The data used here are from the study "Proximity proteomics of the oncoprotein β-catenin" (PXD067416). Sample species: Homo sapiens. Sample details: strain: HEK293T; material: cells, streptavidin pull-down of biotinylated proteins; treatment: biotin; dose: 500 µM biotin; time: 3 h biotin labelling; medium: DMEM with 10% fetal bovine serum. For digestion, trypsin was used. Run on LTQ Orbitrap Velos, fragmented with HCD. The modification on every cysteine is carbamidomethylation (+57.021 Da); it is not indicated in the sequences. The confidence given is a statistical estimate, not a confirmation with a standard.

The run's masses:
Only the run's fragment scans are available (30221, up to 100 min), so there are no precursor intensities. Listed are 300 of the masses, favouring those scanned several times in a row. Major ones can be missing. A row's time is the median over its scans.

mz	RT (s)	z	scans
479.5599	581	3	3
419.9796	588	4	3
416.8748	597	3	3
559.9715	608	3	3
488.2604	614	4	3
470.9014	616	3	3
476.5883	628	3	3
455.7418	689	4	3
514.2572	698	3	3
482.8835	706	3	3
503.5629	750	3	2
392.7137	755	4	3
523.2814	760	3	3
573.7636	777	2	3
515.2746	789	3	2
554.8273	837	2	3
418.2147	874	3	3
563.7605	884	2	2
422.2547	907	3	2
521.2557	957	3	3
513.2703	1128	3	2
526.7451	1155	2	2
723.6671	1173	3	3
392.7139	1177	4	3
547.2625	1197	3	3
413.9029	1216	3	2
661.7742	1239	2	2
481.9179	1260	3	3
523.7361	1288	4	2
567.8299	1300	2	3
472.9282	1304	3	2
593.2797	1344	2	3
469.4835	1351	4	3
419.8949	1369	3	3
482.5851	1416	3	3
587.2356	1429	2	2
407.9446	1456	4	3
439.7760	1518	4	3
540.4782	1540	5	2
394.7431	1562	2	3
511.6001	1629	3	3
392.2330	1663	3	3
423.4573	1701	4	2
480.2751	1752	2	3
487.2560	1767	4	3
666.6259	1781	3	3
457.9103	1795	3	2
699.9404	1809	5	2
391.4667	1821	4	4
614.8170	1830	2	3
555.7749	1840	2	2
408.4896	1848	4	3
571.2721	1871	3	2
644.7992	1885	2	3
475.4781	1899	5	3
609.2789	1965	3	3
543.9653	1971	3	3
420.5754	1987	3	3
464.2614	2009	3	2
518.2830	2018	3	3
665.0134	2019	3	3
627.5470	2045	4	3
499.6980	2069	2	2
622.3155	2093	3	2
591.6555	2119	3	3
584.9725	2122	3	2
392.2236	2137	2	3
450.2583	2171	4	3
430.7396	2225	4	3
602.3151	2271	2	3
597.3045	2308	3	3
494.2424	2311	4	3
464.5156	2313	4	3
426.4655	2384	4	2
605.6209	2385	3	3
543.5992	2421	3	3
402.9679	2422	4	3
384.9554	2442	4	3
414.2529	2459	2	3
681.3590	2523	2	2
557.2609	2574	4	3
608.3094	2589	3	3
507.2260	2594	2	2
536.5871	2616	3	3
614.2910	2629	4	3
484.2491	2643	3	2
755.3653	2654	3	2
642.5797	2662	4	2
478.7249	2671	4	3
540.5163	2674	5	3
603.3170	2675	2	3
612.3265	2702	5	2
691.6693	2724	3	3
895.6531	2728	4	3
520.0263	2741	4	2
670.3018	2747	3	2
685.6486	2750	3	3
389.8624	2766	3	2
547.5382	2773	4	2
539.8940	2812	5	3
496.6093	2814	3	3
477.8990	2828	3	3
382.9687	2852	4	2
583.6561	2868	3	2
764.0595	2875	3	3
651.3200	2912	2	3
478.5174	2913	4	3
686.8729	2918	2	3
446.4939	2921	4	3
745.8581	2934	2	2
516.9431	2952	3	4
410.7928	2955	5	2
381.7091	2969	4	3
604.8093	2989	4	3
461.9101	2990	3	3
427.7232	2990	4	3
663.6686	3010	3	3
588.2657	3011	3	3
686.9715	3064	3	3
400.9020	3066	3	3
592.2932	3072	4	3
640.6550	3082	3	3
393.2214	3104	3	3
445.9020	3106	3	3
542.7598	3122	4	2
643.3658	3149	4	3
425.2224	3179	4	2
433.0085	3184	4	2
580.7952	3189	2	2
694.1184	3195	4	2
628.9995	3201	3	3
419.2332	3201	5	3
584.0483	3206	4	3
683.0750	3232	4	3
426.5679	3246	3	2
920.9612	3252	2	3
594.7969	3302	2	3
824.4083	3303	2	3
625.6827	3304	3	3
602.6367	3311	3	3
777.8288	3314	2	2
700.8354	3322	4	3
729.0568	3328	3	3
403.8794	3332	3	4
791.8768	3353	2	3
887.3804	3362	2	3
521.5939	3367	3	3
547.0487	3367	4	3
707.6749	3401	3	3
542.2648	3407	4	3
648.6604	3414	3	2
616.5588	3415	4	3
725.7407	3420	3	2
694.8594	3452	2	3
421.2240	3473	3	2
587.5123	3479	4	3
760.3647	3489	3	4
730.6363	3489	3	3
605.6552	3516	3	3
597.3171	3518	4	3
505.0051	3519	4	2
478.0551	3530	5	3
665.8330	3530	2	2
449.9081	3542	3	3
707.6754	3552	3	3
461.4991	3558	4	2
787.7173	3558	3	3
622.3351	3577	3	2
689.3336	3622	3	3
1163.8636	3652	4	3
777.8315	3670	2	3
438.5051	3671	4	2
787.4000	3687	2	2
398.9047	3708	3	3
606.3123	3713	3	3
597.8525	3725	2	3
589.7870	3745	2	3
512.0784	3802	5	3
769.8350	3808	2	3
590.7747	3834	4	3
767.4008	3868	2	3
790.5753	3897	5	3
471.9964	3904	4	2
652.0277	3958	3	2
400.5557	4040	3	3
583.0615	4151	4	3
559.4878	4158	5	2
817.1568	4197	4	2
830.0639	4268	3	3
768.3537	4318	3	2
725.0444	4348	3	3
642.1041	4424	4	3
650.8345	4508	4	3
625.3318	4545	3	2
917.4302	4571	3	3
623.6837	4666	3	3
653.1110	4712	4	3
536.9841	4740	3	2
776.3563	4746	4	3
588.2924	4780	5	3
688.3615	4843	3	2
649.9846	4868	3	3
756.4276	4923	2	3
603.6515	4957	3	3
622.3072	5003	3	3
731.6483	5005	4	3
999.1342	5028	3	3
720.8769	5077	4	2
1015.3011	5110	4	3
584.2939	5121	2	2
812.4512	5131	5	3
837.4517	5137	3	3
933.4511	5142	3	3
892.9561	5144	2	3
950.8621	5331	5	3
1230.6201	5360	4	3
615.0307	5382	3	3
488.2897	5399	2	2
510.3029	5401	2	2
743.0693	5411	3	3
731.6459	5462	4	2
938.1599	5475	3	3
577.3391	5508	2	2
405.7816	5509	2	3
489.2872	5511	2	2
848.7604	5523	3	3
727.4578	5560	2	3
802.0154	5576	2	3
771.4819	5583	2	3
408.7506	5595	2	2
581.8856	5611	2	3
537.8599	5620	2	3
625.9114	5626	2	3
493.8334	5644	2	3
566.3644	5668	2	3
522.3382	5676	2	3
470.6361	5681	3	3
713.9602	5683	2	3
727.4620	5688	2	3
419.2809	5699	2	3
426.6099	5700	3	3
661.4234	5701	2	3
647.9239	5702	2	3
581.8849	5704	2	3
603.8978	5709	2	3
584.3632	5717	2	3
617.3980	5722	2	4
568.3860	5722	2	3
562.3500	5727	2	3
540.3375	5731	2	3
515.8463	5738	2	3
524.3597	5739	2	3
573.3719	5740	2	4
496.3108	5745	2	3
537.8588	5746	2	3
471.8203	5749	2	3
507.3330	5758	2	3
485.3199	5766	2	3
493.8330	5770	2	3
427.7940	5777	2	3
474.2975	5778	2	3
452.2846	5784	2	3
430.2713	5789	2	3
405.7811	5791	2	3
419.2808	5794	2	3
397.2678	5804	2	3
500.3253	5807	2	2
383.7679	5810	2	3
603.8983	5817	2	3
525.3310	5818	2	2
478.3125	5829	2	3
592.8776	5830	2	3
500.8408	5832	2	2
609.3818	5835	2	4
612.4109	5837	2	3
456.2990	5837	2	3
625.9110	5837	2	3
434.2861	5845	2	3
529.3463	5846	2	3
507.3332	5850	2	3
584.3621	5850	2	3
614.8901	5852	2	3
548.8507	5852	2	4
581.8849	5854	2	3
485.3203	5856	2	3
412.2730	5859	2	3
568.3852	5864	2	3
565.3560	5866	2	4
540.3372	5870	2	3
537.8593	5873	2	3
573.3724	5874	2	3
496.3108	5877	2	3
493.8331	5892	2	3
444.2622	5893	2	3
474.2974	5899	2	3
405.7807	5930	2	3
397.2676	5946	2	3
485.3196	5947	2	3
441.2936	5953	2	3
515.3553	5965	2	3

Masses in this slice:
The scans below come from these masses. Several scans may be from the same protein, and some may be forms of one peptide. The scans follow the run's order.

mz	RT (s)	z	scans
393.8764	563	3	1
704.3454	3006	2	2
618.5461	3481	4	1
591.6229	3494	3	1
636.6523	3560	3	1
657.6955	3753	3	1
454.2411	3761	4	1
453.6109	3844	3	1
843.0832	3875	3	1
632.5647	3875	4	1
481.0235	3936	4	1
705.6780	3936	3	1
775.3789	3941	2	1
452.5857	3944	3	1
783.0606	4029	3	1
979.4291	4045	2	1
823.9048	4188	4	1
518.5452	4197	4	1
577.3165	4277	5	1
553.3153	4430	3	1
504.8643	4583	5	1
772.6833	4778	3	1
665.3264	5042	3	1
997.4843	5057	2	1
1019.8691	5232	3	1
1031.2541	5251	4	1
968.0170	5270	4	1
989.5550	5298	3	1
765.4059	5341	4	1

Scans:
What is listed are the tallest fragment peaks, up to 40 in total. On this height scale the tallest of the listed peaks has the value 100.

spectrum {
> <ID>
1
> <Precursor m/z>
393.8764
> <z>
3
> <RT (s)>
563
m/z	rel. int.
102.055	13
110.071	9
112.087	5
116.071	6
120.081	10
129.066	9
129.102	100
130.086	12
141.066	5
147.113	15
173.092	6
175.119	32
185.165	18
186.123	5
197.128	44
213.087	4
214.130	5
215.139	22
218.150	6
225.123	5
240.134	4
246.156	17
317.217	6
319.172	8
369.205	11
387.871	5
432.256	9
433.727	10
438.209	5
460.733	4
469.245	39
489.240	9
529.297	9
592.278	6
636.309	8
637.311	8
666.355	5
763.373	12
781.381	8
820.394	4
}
Fragment ions: 175.119 [y1], 369.205 [y5²⁺], 433.727 [y6²⁺], 469.245 [y7²⁺], 592.278 [y4-NH3], 460.733 [y7-NH3²⁺], 225.123 [b2-H2O], 102.055 [a1], 215.139 [a2], 387.871 [prec-H2O³⁺], 112.087 [immonium R-NH3]
Assignment: ELAEKYRDR (0.99)
Probable co-eluting peptide: VLGKDHPDVAK (3+), giving 147.113 [y1], 218.150 [y2], 317.217 [y3], 529.297 [y5], 666.355 [y6], 781.381 [y7]

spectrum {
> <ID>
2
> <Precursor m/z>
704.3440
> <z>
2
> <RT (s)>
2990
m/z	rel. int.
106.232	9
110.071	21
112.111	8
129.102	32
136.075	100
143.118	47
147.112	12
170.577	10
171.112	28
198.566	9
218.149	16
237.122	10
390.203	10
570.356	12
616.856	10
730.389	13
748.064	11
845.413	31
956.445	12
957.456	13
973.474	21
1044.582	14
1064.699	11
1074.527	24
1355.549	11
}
Fragment ions: 147.112 [y1], 218.149 [y2], 570.356 [y6], 730.389 [y7], 845.413 [y8], 973.474 [y9], 1074.527 [y10], 171.112 [b2], 129.102 [y1-H2O], 956.445 [y9-NH3], 143.118 [a2], 136.075 [immonium Y], 957.456 [y9-NH3 13C]
Assignment: AVYTQDCPLAAAK (0.90)

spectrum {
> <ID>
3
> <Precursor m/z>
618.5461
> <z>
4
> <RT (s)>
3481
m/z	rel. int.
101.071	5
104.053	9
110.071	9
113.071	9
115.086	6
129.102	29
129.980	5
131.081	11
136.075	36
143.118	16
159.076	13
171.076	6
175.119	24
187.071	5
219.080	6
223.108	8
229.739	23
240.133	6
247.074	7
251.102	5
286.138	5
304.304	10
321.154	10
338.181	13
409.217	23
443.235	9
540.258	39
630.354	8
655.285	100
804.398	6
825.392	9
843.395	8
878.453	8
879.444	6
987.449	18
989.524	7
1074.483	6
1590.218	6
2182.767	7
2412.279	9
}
Fragment ions: 175.119 [y1], 338.181 [y2], 409.217 [y3], 540.258 [y4], 655.285 [y5], 825.392 [y7], 159.076 [b2], 443.235 [b5], 804.398 [b8], 321.154 [y2-NH3], 131.081 [a2], 187.071 [internal DA], 219.080 [internal DM-CO], 247.074 [internal DM], 286.138 [internal DGI], 104.053 [immonium M], 136.075 [immonium Y]
Assignment: GTGARPYTGKVGAEDADGIDMAYR (0.90)

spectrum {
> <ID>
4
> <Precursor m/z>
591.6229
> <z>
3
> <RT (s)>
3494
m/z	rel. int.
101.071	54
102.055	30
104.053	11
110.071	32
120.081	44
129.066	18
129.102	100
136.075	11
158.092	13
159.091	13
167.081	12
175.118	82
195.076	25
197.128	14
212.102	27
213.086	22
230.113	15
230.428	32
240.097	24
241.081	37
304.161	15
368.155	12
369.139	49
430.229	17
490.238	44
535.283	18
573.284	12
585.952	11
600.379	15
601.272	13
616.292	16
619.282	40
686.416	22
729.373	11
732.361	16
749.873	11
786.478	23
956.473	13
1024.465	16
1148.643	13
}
Fragment ions: 175.118 [y1], 304.161 [y2], 490.238 [y3], 619.282 [y4], 732.361 [y5], 573.284 [y8²⁺], 158.092 [y1-NH3], 601.272 [y4-H2O], 749.873 [y11-NH3²⁺], 240.097 [b2-H2O], 241.081 [b2-NH3], 368.155 [b3-H2O], 369.139 [b3-NH3], 1024.465 [b8-NH3], 101.071 [a1], 230.113 [a2], 585.952 [prec-NH3³⁺], 102.055 [immonium E], 159.091 [immonium W]
Assignment: QEQLEREQLEWER (0.99)

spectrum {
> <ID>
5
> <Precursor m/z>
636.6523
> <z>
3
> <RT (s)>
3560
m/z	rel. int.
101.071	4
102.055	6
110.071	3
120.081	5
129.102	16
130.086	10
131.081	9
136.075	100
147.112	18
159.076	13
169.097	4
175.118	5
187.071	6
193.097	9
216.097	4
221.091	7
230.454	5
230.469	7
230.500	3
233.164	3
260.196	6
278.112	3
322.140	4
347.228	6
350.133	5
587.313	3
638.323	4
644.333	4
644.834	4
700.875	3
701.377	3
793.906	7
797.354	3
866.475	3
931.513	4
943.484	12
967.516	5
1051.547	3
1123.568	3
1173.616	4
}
Fragment ions: 147.112 [y1], 260.196 [y2], 347.228 [y3], 931.513 [y8], 1173.616 [y11], 587.313 [y11²⁺], 644.333 [y12²⁺], 700.875 [y13²⁺], 793.906 [y15²⁺], 159.076 [b2], 322.140 [b3], 129.102 [y1-H2O], 130.086 [y1-NH3], 131.081 [a2], 187.071 [internal GE], 193.097 [internal GY-CO], 221.091 [internal GY], 278.112 [internal GYG], 350.133 [internal YGE], 102.055 [immonium E], 136.075 [immonium Y], 644.834 [y12²⁺ 13C], 701.377 [y13²⁺ 13C]
Assignment: TGYGELNGNAGEREISLK (0.99)

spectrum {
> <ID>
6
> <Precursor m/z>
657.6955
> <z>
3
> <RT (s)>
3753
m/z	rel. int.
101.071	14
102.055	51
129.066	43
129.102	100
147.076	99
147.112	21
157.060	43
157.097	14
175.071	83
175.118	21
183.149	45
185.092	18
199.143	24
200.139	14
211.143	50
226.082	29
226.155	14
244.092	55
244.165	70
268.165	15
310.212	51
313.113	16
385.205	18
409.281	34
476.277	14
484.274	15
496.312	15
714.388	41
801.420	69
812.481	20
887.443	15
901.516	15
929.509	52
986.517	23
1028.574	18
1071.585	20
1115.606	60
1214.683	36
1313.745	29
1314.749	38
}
Fragment ions: 175.118 [y1], 714.388 [y6], 801.420 [y7], 929.509 [y8], 1028.574 [y9], 1115.606 [y10], 1214.683 [y11], 1313.745 [y12], 175.071 [b2], 157.060 [b2-H2O], 244.092 [b3-H2O], 147.076 [a2], 157.097 [internal SP-CO], 183.149 [internal PL-CO], 185.092 [internal SP], 199.143 [internal VV], 211.143 [internal PL], 310.212 [internal PLV], 385.205 [internal SSPL], 409.281 [internal PLVV], 101.071 [immonium Q], 1314.749 [y12 13C]
Assignment: SSSSPLVVVSVKSPNQSLR (0.90)

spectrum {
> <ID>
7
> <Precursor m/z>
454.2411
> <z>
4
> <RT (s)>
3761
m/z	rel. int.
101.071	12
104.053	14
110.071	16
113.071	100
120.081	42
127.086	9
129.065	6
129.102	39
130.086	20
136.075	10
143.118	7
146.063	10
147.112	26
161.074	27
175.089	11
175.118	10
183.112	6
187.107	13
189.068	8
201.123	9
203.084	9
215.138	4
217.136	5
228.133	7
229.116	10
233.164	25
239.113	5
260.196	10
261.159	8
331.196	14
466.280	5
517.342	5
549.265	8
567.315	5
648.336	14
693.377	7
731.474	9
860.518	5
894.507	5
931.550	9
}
Fragment ions: 147.112 [y1], 260.196 [y2], 894.507 [y7], 189.068 [b2], 129.102 [y1-H2O], 130.086 [y1-NH3], 161.074 [a2], 104.053 [immonium M], 110.071 [immonium H], 120.081 [immonium F]
Assignment: GMLDTHHKLCTFILK (0.90)

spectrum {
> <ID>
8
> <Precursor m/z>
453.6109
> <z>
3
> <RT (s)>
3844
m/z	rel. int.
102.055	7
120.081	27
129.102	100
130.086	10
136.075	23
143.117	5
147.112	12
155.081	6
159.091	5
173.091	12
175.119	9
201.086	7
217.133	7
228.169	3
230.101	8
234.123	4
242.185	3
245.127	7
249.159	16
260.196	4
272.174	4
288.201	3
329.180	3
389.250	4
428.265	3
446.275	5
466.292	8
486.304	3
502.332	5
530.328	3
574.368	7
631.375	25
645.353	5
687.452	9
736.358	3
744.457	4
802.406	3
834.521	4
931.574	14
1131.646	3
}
Fragment ions: 147.112 [y1], 260.196 [y2], 446.275 [y3], 574.368 [y4], 687.452 [y5], 834.521 [y6], 931.574 [y7], 466.292 [y7²⁺], 1131.646 [y9], 228.169 [b2], 129.102 [y1-H2O], 130.086 [y1-NH3], 242.185 [y2-H2O], 428.265 [y3-H2O], 329.180 [internal KAE], 486.304 [internal PFIK], 102.055 [immonium E], 120.081 [immonium F], 159.091 [immonium W]
Assignment: VKAEPFIKWLK (0.99)

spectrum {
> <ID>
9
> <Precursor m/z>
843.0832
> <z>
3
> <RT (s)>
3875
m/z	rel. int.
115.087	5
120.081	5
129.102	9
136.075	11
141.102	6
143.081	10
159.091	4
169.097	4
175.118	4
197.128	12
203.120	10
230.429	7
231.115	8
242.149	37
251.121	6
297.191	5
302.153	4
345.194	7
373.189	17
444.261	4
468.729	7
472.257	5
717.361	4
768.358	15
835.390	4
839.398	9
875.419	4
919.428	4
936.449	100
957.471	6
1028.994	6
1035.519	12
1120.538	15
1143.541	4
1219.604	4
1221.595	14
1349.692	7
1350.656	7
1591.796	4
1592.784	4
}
Fragment ions: 175.118 [y1], 768.358 [y8], 839.398 [y9], 936.449 [y10], 468.729 [y10²⁺], 1035.519 [y11], 1221.595 [y12], 1349.692 [y13], 1143.541 [y21²⁺], 143.081 [b2], 242.149 [b3], 373.189 [b4], 472.257 [b5], 1591.796 [b14], 919.428 [y10-NH3], 1219.604 [y23-H2O²⁺], 115.087 [a2], 345.194 [a4], 444.261 [a5], 141.102 [internal PA-CO], 169.097 [internal PA], 197.128 [internal VP], 203.120 [internal VM-CO], 231.115 [internal VM], 302.153 [internal AVM], 120.081 [immonium F], 136.075 [immonium Y], 159.091 [immonium W]
Assignment: AAVMVYDDANKKWVPAGGSTGFSR (0.90)

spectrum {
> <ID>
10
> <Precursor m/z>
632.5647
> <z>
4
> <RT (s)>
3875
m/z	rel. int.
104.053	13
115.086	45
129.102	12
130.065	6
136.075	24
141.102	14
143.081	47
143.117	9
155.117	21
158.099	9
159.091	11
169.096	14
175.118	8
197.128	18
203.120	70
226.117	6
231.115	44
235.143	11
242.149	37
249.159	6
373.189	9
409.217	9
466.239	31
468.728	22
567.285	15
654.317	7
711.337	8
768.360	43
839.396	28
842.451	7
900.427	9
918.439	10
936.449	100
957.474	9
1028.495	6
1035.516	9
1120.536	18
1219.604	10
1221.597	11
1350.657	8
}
Same neutral mass as scan 9, in a different charge state and at about the same time. Recurring here: scan 9's b4, y1, y8, y9, y10, y10²⁺, y11 and y12.
Fragment ions: 175.118 [y1], 409.217 [y3], 466.239 [y4], 567.285 [y5], 654.317 [y6], 711.337 [y7], 768.360 [y8], 839.396 [y9], 936.449 [y10], 468.728 [y10²⁺], 1035.516 [y11], 1221.597 [y12], 1028.495 [y19²⁺], 143.081 [b2], 242.149 [b3], 373.189 [b4], 918.439 [y10-H2O], 1219.604 [y23-H2O²⁺], 115.086 [a2], 141.102 [internal PA-CO], 169.096 [internal PA], 197.128 [internal VP], 203.120 [internal VM-CO], 226.117 [internal PAG], 231.115 [internal VM], 104.053 [immonium M], 136.075 [immonium Y], 159.091 [immonium W]
Assignment: AAVMVYDDANKKWVPAGGSTGFSR (0.99)

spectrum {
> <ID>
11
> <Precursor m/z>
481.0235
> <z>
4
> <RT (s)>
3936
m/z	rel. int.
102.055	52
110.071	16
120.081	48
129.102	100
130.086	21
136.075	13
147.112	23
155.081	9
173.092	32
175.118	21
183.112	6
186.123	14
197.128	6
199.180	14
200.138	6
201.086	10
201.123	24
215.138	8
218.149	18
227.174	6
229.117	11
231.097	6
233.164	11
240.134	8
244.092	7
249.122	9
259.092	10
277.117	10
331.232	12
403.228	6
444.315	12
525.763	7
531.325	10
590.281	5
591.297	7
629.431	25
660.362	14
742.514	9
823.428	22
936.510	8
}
Fragment ions: 147.112 [y1], 218.149 [y2], 331.232 [y3], 444.315 [y4], 629.431 [y6], 742.514 [y7], 201.086 [b2], 525.763 [b9²⁺], 590.281 [b10²⁺], 129.102 [y1-H2O], 130.086 [y1-NH3], 200.138 [y2-H2O], 201.123 [y2-NH3], 173.092 [a2], 102.055 [immonium E], 110.071 [immonium H]
Assignment: AEKVHELNEEIGKLLAK (0.99)

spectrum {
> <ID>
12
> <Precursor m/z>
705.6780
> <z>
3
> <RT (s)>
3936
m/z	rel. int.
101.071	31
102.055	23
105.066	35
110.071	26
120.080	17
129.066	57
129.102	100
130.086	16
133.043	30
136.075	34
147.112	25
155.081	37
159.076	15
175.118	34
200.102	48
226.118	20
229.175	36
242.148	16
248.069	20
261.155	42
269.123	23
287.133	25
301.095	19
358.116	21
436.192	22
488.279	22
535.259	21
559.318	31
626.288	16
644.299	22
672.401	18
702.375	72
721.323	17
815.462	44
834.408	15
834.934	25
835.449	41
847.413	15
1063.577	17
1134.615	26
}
Fragment ions: 147.112 [y1], 261.155 [y2], 488.279 [y4], 559.318 [y5], 672.401 [y6], 1063.577 [y9], 1134.615 [y10], 834.934 [y16²⁺], 129.066 [b2], 200.102 [b3], 287.133 [b4], 129.102 [y1-H2O], 130.086 [y1-NH3], 269.123 [b4-H2O], 101.071 [a2], 436.192 [internal PSGGH], 535.259 [internal PSGGHV], 110.071 [immonium H], 133.043 [immonium C(cam)], 136.075 [immonium Y]
Assignment: AGASCPSGGHVADIYLANINK (0.99)

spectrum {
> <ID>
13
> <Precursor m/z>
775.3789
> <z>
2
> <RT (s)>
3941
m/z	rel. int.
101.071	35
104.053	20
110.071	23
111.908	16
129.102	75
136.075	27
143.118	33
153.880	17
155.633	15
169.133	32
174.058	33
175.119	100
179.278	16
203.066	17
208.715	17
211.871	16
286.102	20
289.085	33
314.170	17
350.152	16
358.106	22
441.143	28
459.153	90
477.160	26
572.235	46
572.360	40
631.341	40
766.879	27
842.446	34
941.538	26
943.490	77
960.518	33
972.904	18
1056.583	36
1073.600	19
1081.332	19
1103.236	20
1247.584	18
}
Fragment ions: 175.119 [y1], 572.360 [y4], 960.518 [y8], 1073.600 [y9], 631.341 [y11²⁺], 174.058 [b1], 289.085 [b2], 477.160 [b4], 1247.584 [b11], 842.446 [y7-NH3], 943.490 [y8-NH3], 1056.583 [y9-NH3], 358.106 [b3-H2O], 459.153 [b4-H2O], 572.235 [b5-H2O], 766.879 [prec-NH3²⁺], 203.066 [internal DS], 101.071 [immonium Q], 104.053 [immonium M]
Assignment: (ac)-MDSTLTASEIRQR (0.90)

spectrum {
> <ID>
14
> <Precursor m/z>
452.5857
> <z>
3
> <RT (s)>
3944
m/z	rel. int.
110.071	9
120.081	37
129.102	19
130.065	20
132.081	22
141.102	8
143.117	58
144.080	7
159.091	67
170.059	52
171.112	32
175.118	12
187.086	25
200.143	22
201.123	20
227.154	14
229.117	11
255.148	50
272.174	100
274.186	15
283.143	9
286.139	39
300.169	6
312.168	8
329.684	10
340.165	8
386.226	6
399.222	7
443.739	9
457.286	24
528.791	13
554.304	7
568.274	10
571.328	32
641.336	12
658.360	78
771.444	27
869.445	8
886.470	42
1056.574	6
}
Fragment ions: 175.118 [y1], 272.174 [y2], 457.286 [y4], 571.328 [y5], 658.360 [y6], 329.684 [y6²⁺], 771.444 [y7], 386.226 [y7²⁺], 886.470 [y8], 443.739 [y8²⁺], 1056.574 [y10], 528.791 [y10²⁺], 300.169 [b2], 554.304 [y5-NH3], 641.336 [y6-NH3], 869.445 [y8-NH3], 143.117 [internal IG-CO], 171.112 [internal IG], 201.123 [internal LS], 229.117 [internal LD], 286.139 [internal GLD], 399.222 [internal IGLD], 159.091 [immonium W]
Assignment: WIGLDLSNGKPR (0.99)

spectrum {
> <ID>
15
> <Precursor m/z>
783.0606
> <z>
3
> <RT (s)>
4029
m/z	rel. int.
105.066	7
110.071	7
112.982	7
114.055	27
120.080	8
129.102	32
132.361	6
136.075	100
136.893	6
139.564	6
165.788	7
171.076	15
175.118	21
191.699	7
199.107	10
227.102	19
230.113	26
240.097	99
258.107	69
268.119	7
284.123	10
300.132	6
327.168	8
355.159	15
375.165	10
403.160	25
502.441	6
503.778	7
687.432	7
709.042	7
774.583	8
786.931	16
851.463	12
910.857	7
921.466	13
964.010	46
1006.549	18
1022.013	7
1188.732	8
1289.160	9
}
Fragment ions: 175.118 [y1], 1006.549 [y8], 503.778 [y8²⁺], 786.931 [y14²⁺], 964.010 [y18²⁺], 114.055 [b1], 171.076 [b2], 258.107 [b3], 240.097 [b3-H2O], 403.160 [b4-H2O], 230.113 [a3], 199.107 [internal PE-CO], 227.102 [internal PE], 284.123 [internal PEG], 355.159 [internal PEGA], 120.080 [immonium F], 136.075 [immonium Y]
Assignment: (ac)-AGSYPEGAPAVLADKRQQFGSR (0.90)

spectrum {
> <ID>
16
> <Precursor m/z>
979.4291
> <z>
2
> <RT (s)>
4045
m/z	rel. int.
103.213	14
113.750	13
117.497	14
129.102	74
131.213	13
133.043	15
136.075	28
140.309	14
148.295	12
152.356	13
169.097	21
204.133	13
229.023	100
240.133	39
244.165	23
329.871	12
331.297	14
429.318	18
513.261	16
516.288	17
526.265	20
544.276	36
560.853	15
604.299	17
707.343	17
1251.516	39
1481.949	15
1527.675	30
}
Fragment ions: 204.133 [y2], 604.299 [y6], 1251.516 [y12], 1527.675 [y14], 544.276 [b4], 707.343 [b5], 129.102 [y1-H2O], 526.265 [b4-H2O], 136.075 [immonium Y]
Assignment: (ac)-MEKLYSENEGMASNQGK (0.90)

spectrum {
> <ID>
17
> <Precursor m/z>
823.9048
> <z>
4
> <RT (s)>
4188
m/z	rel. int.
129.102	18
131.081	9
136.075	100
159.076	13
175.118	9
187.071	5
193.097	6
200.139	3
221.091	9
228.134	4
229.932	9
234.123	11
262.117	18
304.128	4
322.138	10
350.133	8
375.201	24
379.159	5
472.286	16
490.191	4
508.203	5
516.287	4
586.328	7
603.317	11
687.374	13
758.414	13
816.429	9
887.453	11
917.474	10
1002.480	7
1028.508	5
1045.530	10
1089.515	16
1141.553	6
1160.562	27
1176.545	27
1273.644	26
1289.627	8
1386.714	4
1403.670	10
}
Fragment ions: 175.118 [y1], 472.286 [y4], 586.328 [y5], 687.374 [y6], 758.414 [y7], 887.453 [y8], 1002.480 [y9], 1089.515 [y10], 1176.545 [y11], 1289.627 [y12], 1403.670 [y13], 159.076 [b2], 322.138 [b3], 379.159 [b4], 508.203 [b5], 228.134 [y4-NH3²⁺], 304.128 [b3-H2O], 490.191 [b5-H2O], 131.081 [a2], 187.071 [internal GE], 193.097 [internal GY-CO], 221.091 [internal GY], 350.133 [internal YGE], 136.075 [immonium Y]
Assignment: TGYGELNGNAGEREISLKNLSSDEATNPISR (0.99)
Probable co-eluting peptide: NFILDQTNVSAAAQR (2+), giving 262.117 [b2], 375.201 [b3], 516.287 [y5], 603.317 [y6], 816.429 [y8], 917.474 [y9], 1045.530 [b9], 1160.562 [y11], 1273.644 [y12]

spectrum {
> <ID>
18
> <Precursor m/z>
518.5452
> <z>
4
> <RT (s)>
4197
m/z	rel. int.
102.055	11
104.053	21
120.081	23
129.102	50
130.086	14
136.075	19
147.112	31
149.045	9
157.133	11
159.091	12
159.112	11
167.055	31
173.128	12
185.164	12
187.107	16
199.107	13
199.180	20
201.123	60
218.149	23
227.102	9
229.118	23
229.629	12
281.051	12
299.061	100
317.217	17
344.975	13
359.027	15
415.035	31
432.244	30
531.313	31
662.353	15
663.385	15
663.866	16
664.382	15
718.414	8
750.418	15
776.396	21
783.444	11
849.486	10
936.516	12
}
Fragment ions: 147.112 [y1], 218.149 [y2], 317.217 [y3], 159.112 [y3²⁺], 432.244 [y4], 531.313 [y5], 662.353 [y6], 776.396 [y7], 229.118 [b2], 129.102 [y1-H2O], 130.086 [y1-NH3], 199.107 [b4-NH3²⁺], 201.123 [a2], 102.055 [immonium E], 104.053 [immonium M]
Assignment: VEGKGNGIKTVIVNMVDVAK (0.90)

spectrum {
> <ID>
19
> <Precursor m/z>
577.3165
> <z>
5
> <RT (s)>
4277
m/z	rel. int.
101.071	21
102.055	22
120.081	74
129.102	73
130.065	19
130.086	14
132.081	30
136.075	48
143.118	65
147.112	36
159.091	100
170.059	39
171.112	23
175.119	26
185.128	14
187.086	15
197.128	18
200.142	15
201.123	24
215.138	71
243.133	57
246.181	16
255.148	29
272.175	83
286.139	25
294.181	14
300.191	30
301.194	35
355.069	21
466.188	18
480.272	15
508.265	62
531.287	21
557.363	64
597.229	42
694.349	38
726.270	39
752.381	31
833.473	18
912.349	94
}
Fragment ions: 147.112 [y1], 246.181 [y2], 557.363 [y5], 833.473 [y7], 129.102 [y1-H2O], 130.086 [y1-NH3], 272.175 [a2], 286.139 [internal GLD], 101.071 [immonium Q], 102.055 [immonium E], 120.081 [immonium F], 159.091 [immonium W]
Assignment: WIGLDLSNGKPRDNKQAGVFEPTIVK (0.60); anything else (0.40)

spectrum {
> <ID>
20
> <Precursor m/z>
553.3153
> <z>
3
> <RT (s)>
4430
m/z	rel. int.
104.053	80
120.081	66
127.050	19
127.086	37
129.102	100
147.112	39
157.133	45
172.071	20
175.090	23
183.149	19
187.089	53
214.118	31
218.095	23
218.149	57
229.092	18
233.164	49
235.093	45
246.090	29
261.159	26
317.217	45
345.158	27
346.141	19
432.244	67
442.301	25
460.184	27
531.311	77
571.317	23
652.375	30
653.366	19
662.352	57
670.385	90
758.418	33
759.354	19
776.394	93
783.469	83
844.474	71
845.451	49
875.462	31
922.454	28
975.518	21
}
Against scan 18, this peptide measures about 413.23 Da lighter. Shared peaks include scan 18's y1, y2, y3, y4, y5, y6 and y7.
Fragment ions: 147.112 [y1], 218.149 [y2], 317.217 [y3], 432.244 [y4], 531.311 [y5], 662.352 [y6], 776.394 [y7], 875.462 [y8], 172.071 [b2], 229.092 [b3], 571.317 [b6], 670.385 [b7], 783.469 [b8], 129.102 [y1-H2O], 652.375 [b7-H2O], 214.118 [internal VN], 218.095 [internal NM-CO], 246.090 [internal NM], 345.158 [internal VNM], 346.141 [internal MVD], 442.301 [internal IKTV], 460.184 [internal NMVD], 104.053 [immonium M]
Assignment: GNGIKTVIVNMVDVAK (0.99)

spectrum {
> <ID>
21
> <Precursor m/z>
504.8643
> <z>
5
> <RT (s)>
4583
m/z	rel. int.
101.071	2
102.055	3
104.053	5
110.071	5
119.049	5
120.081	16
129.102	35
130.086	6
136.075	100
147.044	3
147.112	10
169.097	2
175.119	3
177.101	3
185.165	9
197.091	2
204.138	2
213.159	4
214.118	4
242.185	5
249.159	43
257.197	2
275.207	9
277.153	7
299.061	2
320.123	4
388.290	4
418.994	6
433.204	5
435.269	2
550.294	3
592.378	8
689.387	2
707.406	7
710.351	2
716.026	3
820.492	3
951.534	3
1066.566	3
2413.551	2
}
Fragment ions: 147.112 [y1], 275.207 [y2], 388.290 [y3], 592.378 [y5], 707.406 [y6], 820.492 [y7], 951.534 [y8], 1066.566 [y9], 277.153 [b2], 129.102 [y1-H2O], 130.086 [y1-NH3], 257.197 [y2-H2O], 689.387 [y6-H2O], 249.159 [a2], 185.165 [internal IV-CO], 213.159 [internal IV], 214.118 [internal VN], 242.185 [internal KL], 320.123 [internal DGF], 433.204 [internal LDGF], 101.071 [immonium Q], 102.055 [immonium E], 104.053 [immonium M], 110.071 [immonium H], 120.081 [immonium F], 136.075 [immonium Y]
Assignment: YIVNGSHEANKLQDMLDGFIKK (0.90)

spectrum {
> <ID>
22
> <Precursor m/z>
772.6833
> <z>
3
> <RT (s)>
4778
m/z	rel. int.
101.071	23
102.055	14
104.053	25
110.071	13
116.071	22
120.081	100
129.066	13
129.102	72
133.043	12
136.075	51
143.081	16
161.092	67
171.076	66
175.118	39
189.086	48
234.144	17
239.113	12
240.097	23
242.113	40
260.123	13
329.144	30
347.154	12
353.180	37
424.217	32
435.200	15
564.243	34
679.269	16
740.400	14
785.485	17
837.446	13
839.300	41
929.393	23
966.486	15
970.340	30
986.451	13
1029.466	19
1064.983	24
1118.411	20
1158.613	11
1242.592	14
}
Fragment ions: 175.118 [y1], 435.200 [y3], 564.243 [y4], 679.269 [y5], 839.300 [y6], 970.340 [y7], 189.086 [b2], 260.123 [b3], 347.154 [b4], 171.076 [b2-H2O], 242.113 [b3-H2O], 329.144 [b4-H2O], 161.092 [a2], 101.071 [internal GA-CO], 129.066 [internal GA], 102.055 [immonium E], 104.053 [immonium M], 120.081 [immonium F], 133.043 [immonium C(cam)]
Assignment: TSASIILRGANDFMCDEMER (0.90)

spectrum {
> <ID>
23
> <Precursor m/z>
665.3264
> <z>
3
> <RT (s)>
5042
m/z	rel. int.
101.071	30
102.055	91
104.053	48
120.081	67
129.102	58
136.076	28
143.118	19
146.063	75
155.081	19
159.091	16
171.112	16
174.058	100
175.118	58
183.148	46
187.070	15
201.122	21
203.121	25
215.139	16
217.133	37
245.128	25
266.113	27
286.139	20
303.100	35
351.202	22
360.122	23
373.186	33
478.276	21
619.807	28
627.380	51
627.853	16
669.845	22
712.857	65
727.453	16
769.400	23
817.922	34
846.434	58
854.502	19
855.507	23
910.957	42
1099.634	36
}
Fragment ions: 175.118 [y1], 619.807 [y11²⁺], 712.857 [y13²⁺], 769.400 [y14²⁺], 817.922 [y15²⁺], 846.434 [y16²⁺], 910.957 [y17²⁺], 174.058 [b1], 303.100 [b2], 360.122 [b3], 146.063 [a1], 155.081 [internal GP], 187.070 [internal EG], 201.122 [internal LS], 215.139 [internal TI], 102.055 [immonium E], 104.053 [immonium M], 120.081 [immonium F]
Assignment: (ac)-MEGPLSVFGDRSTGETIR (0.90)

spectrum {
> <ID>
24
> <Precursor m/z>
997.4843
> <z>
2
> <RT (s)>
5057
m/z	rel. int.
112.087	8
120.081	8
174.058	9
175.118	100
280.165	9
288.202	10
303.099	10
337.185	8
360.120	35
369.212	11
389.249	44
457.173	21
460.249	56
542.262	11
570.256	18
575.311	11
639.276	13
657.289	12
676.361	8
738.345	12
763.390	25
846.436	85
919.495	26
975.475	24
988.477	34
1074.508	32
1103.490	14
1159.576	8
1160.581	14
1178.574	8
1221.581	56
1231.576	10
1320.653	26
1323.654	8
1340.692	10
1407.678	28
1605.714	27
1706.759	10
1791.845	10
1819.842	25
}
The same neutral mass as scan 23, in a different charge state and at about the same time. Shared peaks include scan 23's b1, b2, b3, y1 and y16²⁺.
Fragment ions: 175.118 [y1], 288.202 [y2], 389.249 [y3], 575.311 [y5], 676.361 [y6], 763.390 [y7], 919.495 [y8], 846.436 [y16²⁺], 174.058 [b1], 303.099 [b2], 360.120 [b3], 457.173 [b4], 570.256 [b5], 657.289 [b6], 1231.576 [b11], 1605.714 [b15], 1706.759 [b16], 1819.842 [b17], 1074.508 [y10-NH3], 1221.581 [y11-NH3], 1320.653 [y12-NH3], 1407.678 [y13-NH3], 639.276 [b6-H2O], 738.345 [b7-H2O], 542.262 [a5], 1791.845 [a17], 988.477 [prec-H2O²⁺], 112.087 [immonium R-NH3], 120.081 [immonium F]
Assignment: (ac)-MEGPLSVFGDRSTGETIR (0.99)

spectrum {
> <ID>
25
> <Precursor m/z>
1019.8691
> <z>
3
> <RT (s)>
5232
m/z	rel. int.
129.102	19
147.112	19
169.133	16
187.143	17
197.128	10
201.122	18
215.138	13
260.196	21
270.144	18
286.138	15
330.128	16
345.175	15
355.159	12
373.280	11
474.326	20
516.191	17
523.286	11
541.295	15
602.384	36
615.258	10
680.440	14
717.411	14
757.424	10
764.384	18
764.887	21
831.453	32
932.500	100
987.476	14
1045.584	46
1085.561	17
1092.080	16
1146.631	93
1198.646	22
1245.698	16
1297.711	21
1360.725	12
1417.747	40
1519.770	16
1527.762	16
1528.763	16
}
Fragment ions: 147.112 [y1], 260.196 [y2], 373.280 [y3], 187.143 [y3²⁺], 474.326 [y4], 602.384 [y6], 717.411 [y7], 831.453 [y8], 932.500 [y9], 1045.584 [y10], 1146.631 [y11], 1245.698 [y12], 1360.725 [y13], 1417.747 [y14], 345.175 [b4], 541.295 [b6], 1085.561 [b11], 1198.646 [b12], 1297.711 [b13], 1527.762 [b15], 764.384 [b15²⁺], 129.102 [y1-H2O], 270.144 [b3-H2O], 523.286 [b6-H2O], 169.133 [internal PV-CO], 197.128 [internal PV], 201.122 [internal SL], 215.138 [internal TI], 286.138 [internal GLD], 330.128 [internal VDD], 764.887 [b15²⁺ 13C], 1528.763 [b15 13C]
Assignment: SSLGPVGLDKMLVDDIGDVTITNDGATILK (0.99)

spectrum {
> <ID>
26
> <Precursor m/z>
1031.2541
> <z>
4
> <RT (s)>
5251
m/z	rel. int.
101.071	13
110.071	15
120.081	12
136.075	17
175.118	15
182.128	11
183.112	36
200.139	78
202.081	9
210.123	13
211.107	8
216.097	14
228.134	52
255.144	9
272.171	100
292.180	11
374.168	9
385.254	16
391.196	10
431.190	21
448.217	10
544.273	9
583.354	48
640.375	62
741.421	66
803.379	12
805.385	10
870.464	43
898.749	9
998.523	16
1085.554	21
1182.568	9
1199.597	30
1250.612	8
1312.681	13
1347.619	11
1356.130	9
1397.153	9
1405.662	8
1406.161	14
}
Fragment ions: 175.118 [y1], 272.171 [y2], 385.254 [y3], 583.354 [y5], 292.180 [y5²⁺], 640.375 [y6], 741.421 [y7], 870.464 [y8], 998.523 [y9], 1085.554 [y10], 1199.597 [y11], 1312.681 [y12], 1250.612 [y23²⁺], 228.134 [b2], 391.196 [b3], 448.217 [b4], 1356.130 [b25²⁺], 1405.662 [b26²⁺], 255.144 [y2-NH3], 1182.568 [y11-NH3], 210.123 [b2-H2O], 211.107 [b2-NH3], 374.168 [b3-NH3], 431.190 [b4-NH3], 544.273 [b5-NH3], 805.385 [b7-NH3], 803.379 [b15-NH3²⁺], 1347.619 [b25-NH3²⁺], 1397.153 [b26-NH3²⁺], 101.071 [a1], 200.139 [a2], 202.081 [internal NS], 216.097 [internal SQ], 110.071 [immonium H], 120.081 [immonium F], 136.075 [immonium Y], 1406.161 [b26²⁺ 13C]
Assignment: QVYGLNFGSKEDANVFASAMMHALEVLNSQETGPTLPR (0.90)

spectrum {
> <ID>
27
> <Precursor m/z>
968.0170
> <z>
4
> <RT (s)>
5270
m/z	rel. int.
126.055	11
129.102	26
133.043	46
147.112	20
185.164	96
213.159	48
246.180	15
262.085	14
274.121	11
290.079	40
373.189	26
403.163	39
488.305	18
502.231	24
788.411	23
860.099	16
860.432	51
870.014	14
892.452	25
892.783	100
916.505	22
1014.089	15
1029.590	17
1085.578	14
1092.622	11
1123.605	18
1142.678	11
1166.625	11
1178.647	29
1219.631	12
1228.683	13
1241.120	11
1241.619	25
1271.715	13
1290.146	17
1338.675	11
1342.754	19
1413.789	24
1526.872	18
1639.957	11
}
Fragment ions: 147.112 [y1], 246.180 [y2], 488.305 [y4], 788.411 [y7], 916.505 [y8], 1029.590 [y9], 1142.678 [y10], 1271.715 [y11], 1342.754 [y12], 1413.789 [y13], 1526.872 [y14], 1639.957 [y15], 870.014 [y16²⁺], 1092.622 [y21²⁺], 1178.647 [y23²⁺], 1085.578 [y31³⁺], 1219.631 [y34³⁺], 213.159 [b2], 373.189 [b3], 502.231 [b4], 129.102 [y1-H2O], 185.164 [a2], 262.085 [internal CE-CO], 274.121 [internal LC], 290.079 [internal CE], 403.163 [internal LCE], 133.043 [immonium C(cam)]
Assignment: VLCELADLQDKEVGDGTTSVVIIAAELLKNADELVK (0.99)

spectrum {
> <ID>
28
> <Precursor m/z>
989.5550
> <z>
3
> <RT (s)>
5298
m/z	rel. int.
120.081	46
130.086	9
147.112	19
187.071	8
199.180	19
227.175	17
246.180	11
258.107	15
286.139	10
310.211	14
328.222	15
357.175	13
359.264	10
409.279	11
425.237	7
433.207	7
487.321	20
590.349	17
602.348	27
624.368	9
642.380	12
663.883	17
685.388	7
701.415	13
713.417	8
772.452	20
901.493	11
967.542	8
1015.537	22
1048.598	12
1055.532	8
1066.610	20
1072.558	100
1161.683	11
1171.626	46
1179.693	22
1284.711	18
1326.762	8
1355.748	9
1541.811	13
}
Fragment ions: 147.112 [y1], 246.180 [y2], 359.264 [y3], 487.321 [y4], 602.348 [y5], 701.415 [y6], 772.452 [y7], 901.493 [y8], 1015.537 [y9], 1072.558 [y10], 1171.626 [y11], 1284.711 [y12], 1355.748 [y13], 1541.811 [y15], 227.175 [b2], 328.222 [b3], 642.380 [b6], 967.542 [b9], 1066.610 [b10], 1179.693 [b11], 1326.762 [b12], 130.086 [y1-NH3], 1055.532 [y10-NH3], 310.211 [b3-H2O], 409.279 [b4-H2O], 624.368 [b6-H2O], 1048.598 [b10-H2O], 1161.683 [b11-H2O], 199.180 [a2], 187.071 [internal GE], 258.107 [internal GEA], 286.139 [internal VGE], 357.175 [internal DQL], 425.237 [internal PDLV], 433.207 [internal FVGE], 685.388 [internal PDLVLF], 120.081 [immonium F]
Assignment: LITVNTPDLVLFVGEALVGNEAVDQLVK (0.99)

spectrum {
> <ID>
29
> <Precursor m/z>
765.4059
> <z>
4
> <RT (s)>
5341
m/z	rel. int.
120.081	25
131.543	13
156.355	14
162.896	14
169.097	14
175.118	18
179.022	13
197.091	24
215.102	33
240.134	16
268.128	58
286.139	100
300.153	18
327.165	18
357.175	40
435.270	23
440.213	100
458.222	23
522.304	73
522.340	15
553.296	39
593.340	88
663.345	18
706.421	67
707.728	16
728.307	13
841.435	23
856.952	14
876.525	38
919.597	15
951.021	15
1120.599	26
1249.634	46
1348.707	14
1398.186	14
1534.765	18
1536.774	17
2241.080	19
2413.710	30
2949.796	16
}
Fragment ions: 175.118 [y1], 435.270 [y3], 522.304 [y4], 593.340 [y5], 706.421 [y6], 876.525 [y8], 1120.599 [y10], 1249.634 [y11], 1348.707 [y12], 1534.765 [y14], 215.102 [b2], 286.139 [b3], 357.175 [b4], 458.222 [b5], 197.091 [b2-H2O], 268.128 [b3-H2O], 440.213 [b5-H2O], 553.296 [b6-H2O], 300.153 [internal LGE], 120.081 [immonium F]
Assignment: (ac)-ATAATIPSVATATAAALGEVEDEGLLASLFR (0.90)

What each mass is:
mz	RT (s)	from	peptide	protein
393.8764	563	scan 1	ELAEKYRDR	IK
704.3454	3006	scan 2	AVYTQDCPLAAAK	AARS1
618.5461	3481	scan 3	GTGARPYTGKVGAEDADGIDMAYR	AARS1
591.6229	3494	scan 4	QEQLEREQLEWER	ENAH
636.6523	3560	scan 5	TGYGELNGNAGEREISLK	NUFIP2
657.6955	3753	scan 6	SSSSPLVVVSVKSPNQSLR	RAD51AP1
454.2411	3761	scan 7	GMLDTHHKLCTFILK	EIF5
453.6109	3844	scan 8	VKAEPFIKWLK	EIF5
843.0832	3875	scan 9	AAVMVYDDANKKWVPAGGSTGFSR	ENAH
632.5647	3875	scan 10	AAVMVYDDANKKWVPAGGSTGFSR	ENAH
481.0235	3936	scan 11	AEKVHELNEEIGKLLAK	LUC7L
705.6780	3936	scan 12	AGASCPSGGHVADIYLANINK	SRGAP2
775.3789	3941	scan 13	(ac)-MDSTLTASEIRQR	AARS1
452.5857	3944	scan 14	WIGLDLSNGKPR	TCP1
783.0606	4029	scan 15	(ac)-AGSYPEGAPAVLADKRQQFGSR	METTL2A
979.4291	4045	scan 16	(ac)-MEKLYSENEGMASNQGK	TCEAL4
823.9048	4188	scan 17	TGYGELNGNAGEREISLKNLSSDEATNPISR	NUFIP2
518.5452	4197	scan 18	VEGKGNGIKTVIVNMVDVAK	EIF5
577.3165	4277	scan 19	WIGLDLSNGKPRDNKQAGVFEPTIVK (uncertain)	TCP1, if the peptide is right
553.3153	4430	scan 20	GNGIKTVIVNMVDVAK	EIF5
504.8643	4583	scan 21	YIVNGSHEANKLQDMLDGFIKK	EIF5
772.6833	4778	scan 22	TSASIILRGANDFMCDEMER	TCP1
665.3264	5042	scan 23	(ac)-MEGPLSVFGDRSTGETIR	TCP1
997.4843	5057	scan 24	(ac)-MEGPLSVFGDRSTGETIR	TCP1
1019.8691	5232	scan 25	SSLGPVGLDKMLVDDIGDVTITNDGATILK	TCP1
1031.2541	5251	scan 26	QVYGLNFGSKEDANVFASAMMHALEVLNSQETGPTLPR	ENAH
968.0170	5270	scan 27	VLCELADLQDKEVGDGTTSVVIIAAELLKNADELVK	TCP1
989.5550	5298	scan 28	LITVNTPDLVLFVGEALVGNEAVDQLVK	SRPRA
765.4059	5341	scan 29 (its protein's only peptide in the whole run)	(ac)-ATAATIPSVATATAAALGEVEDEGLLASLFR	COG8 (rests on one peptide)

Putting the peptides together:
- Scans 2, 3 and 13: 3 peptides of Alanine--tRNA ligase, cytoplasmic (AARS1, P49588). These scans cover residues 1-13, 273-296 and 665-677 of its 968 residues.
- Scans 4, 9, 10 and 26: 3 peptides of Protein enabled homolog (ENAH, Q8N8S7). These scans cover residues 11-34, 85-122 and 248-260 of its 591 residues.
- Scans 5 and 17: 2 peptides of FMR1-interacting protein NUFIP2 (NUFIP2, Q7Z417). These scans cover residues 92-122 of its 695 residues.
- Scans 7, 8, 18, 20 and 21: 5 peptides of Eukaryotic translation initiation factor 5 (EIF5, P55010). These scans cover residues 25-44, 74-95, 129-143 and 373-383 of its 431 residues.
- Scans 14, 22, 23, 24, 25 and 27: 5 peptides of T-complex protein 1 subunit alpha (TCP1, P17987). These scans cover residues 1-18, 34-63, 74-109, 371-390 and 485-496 of its 556 residues. Scan 19 may belong here too.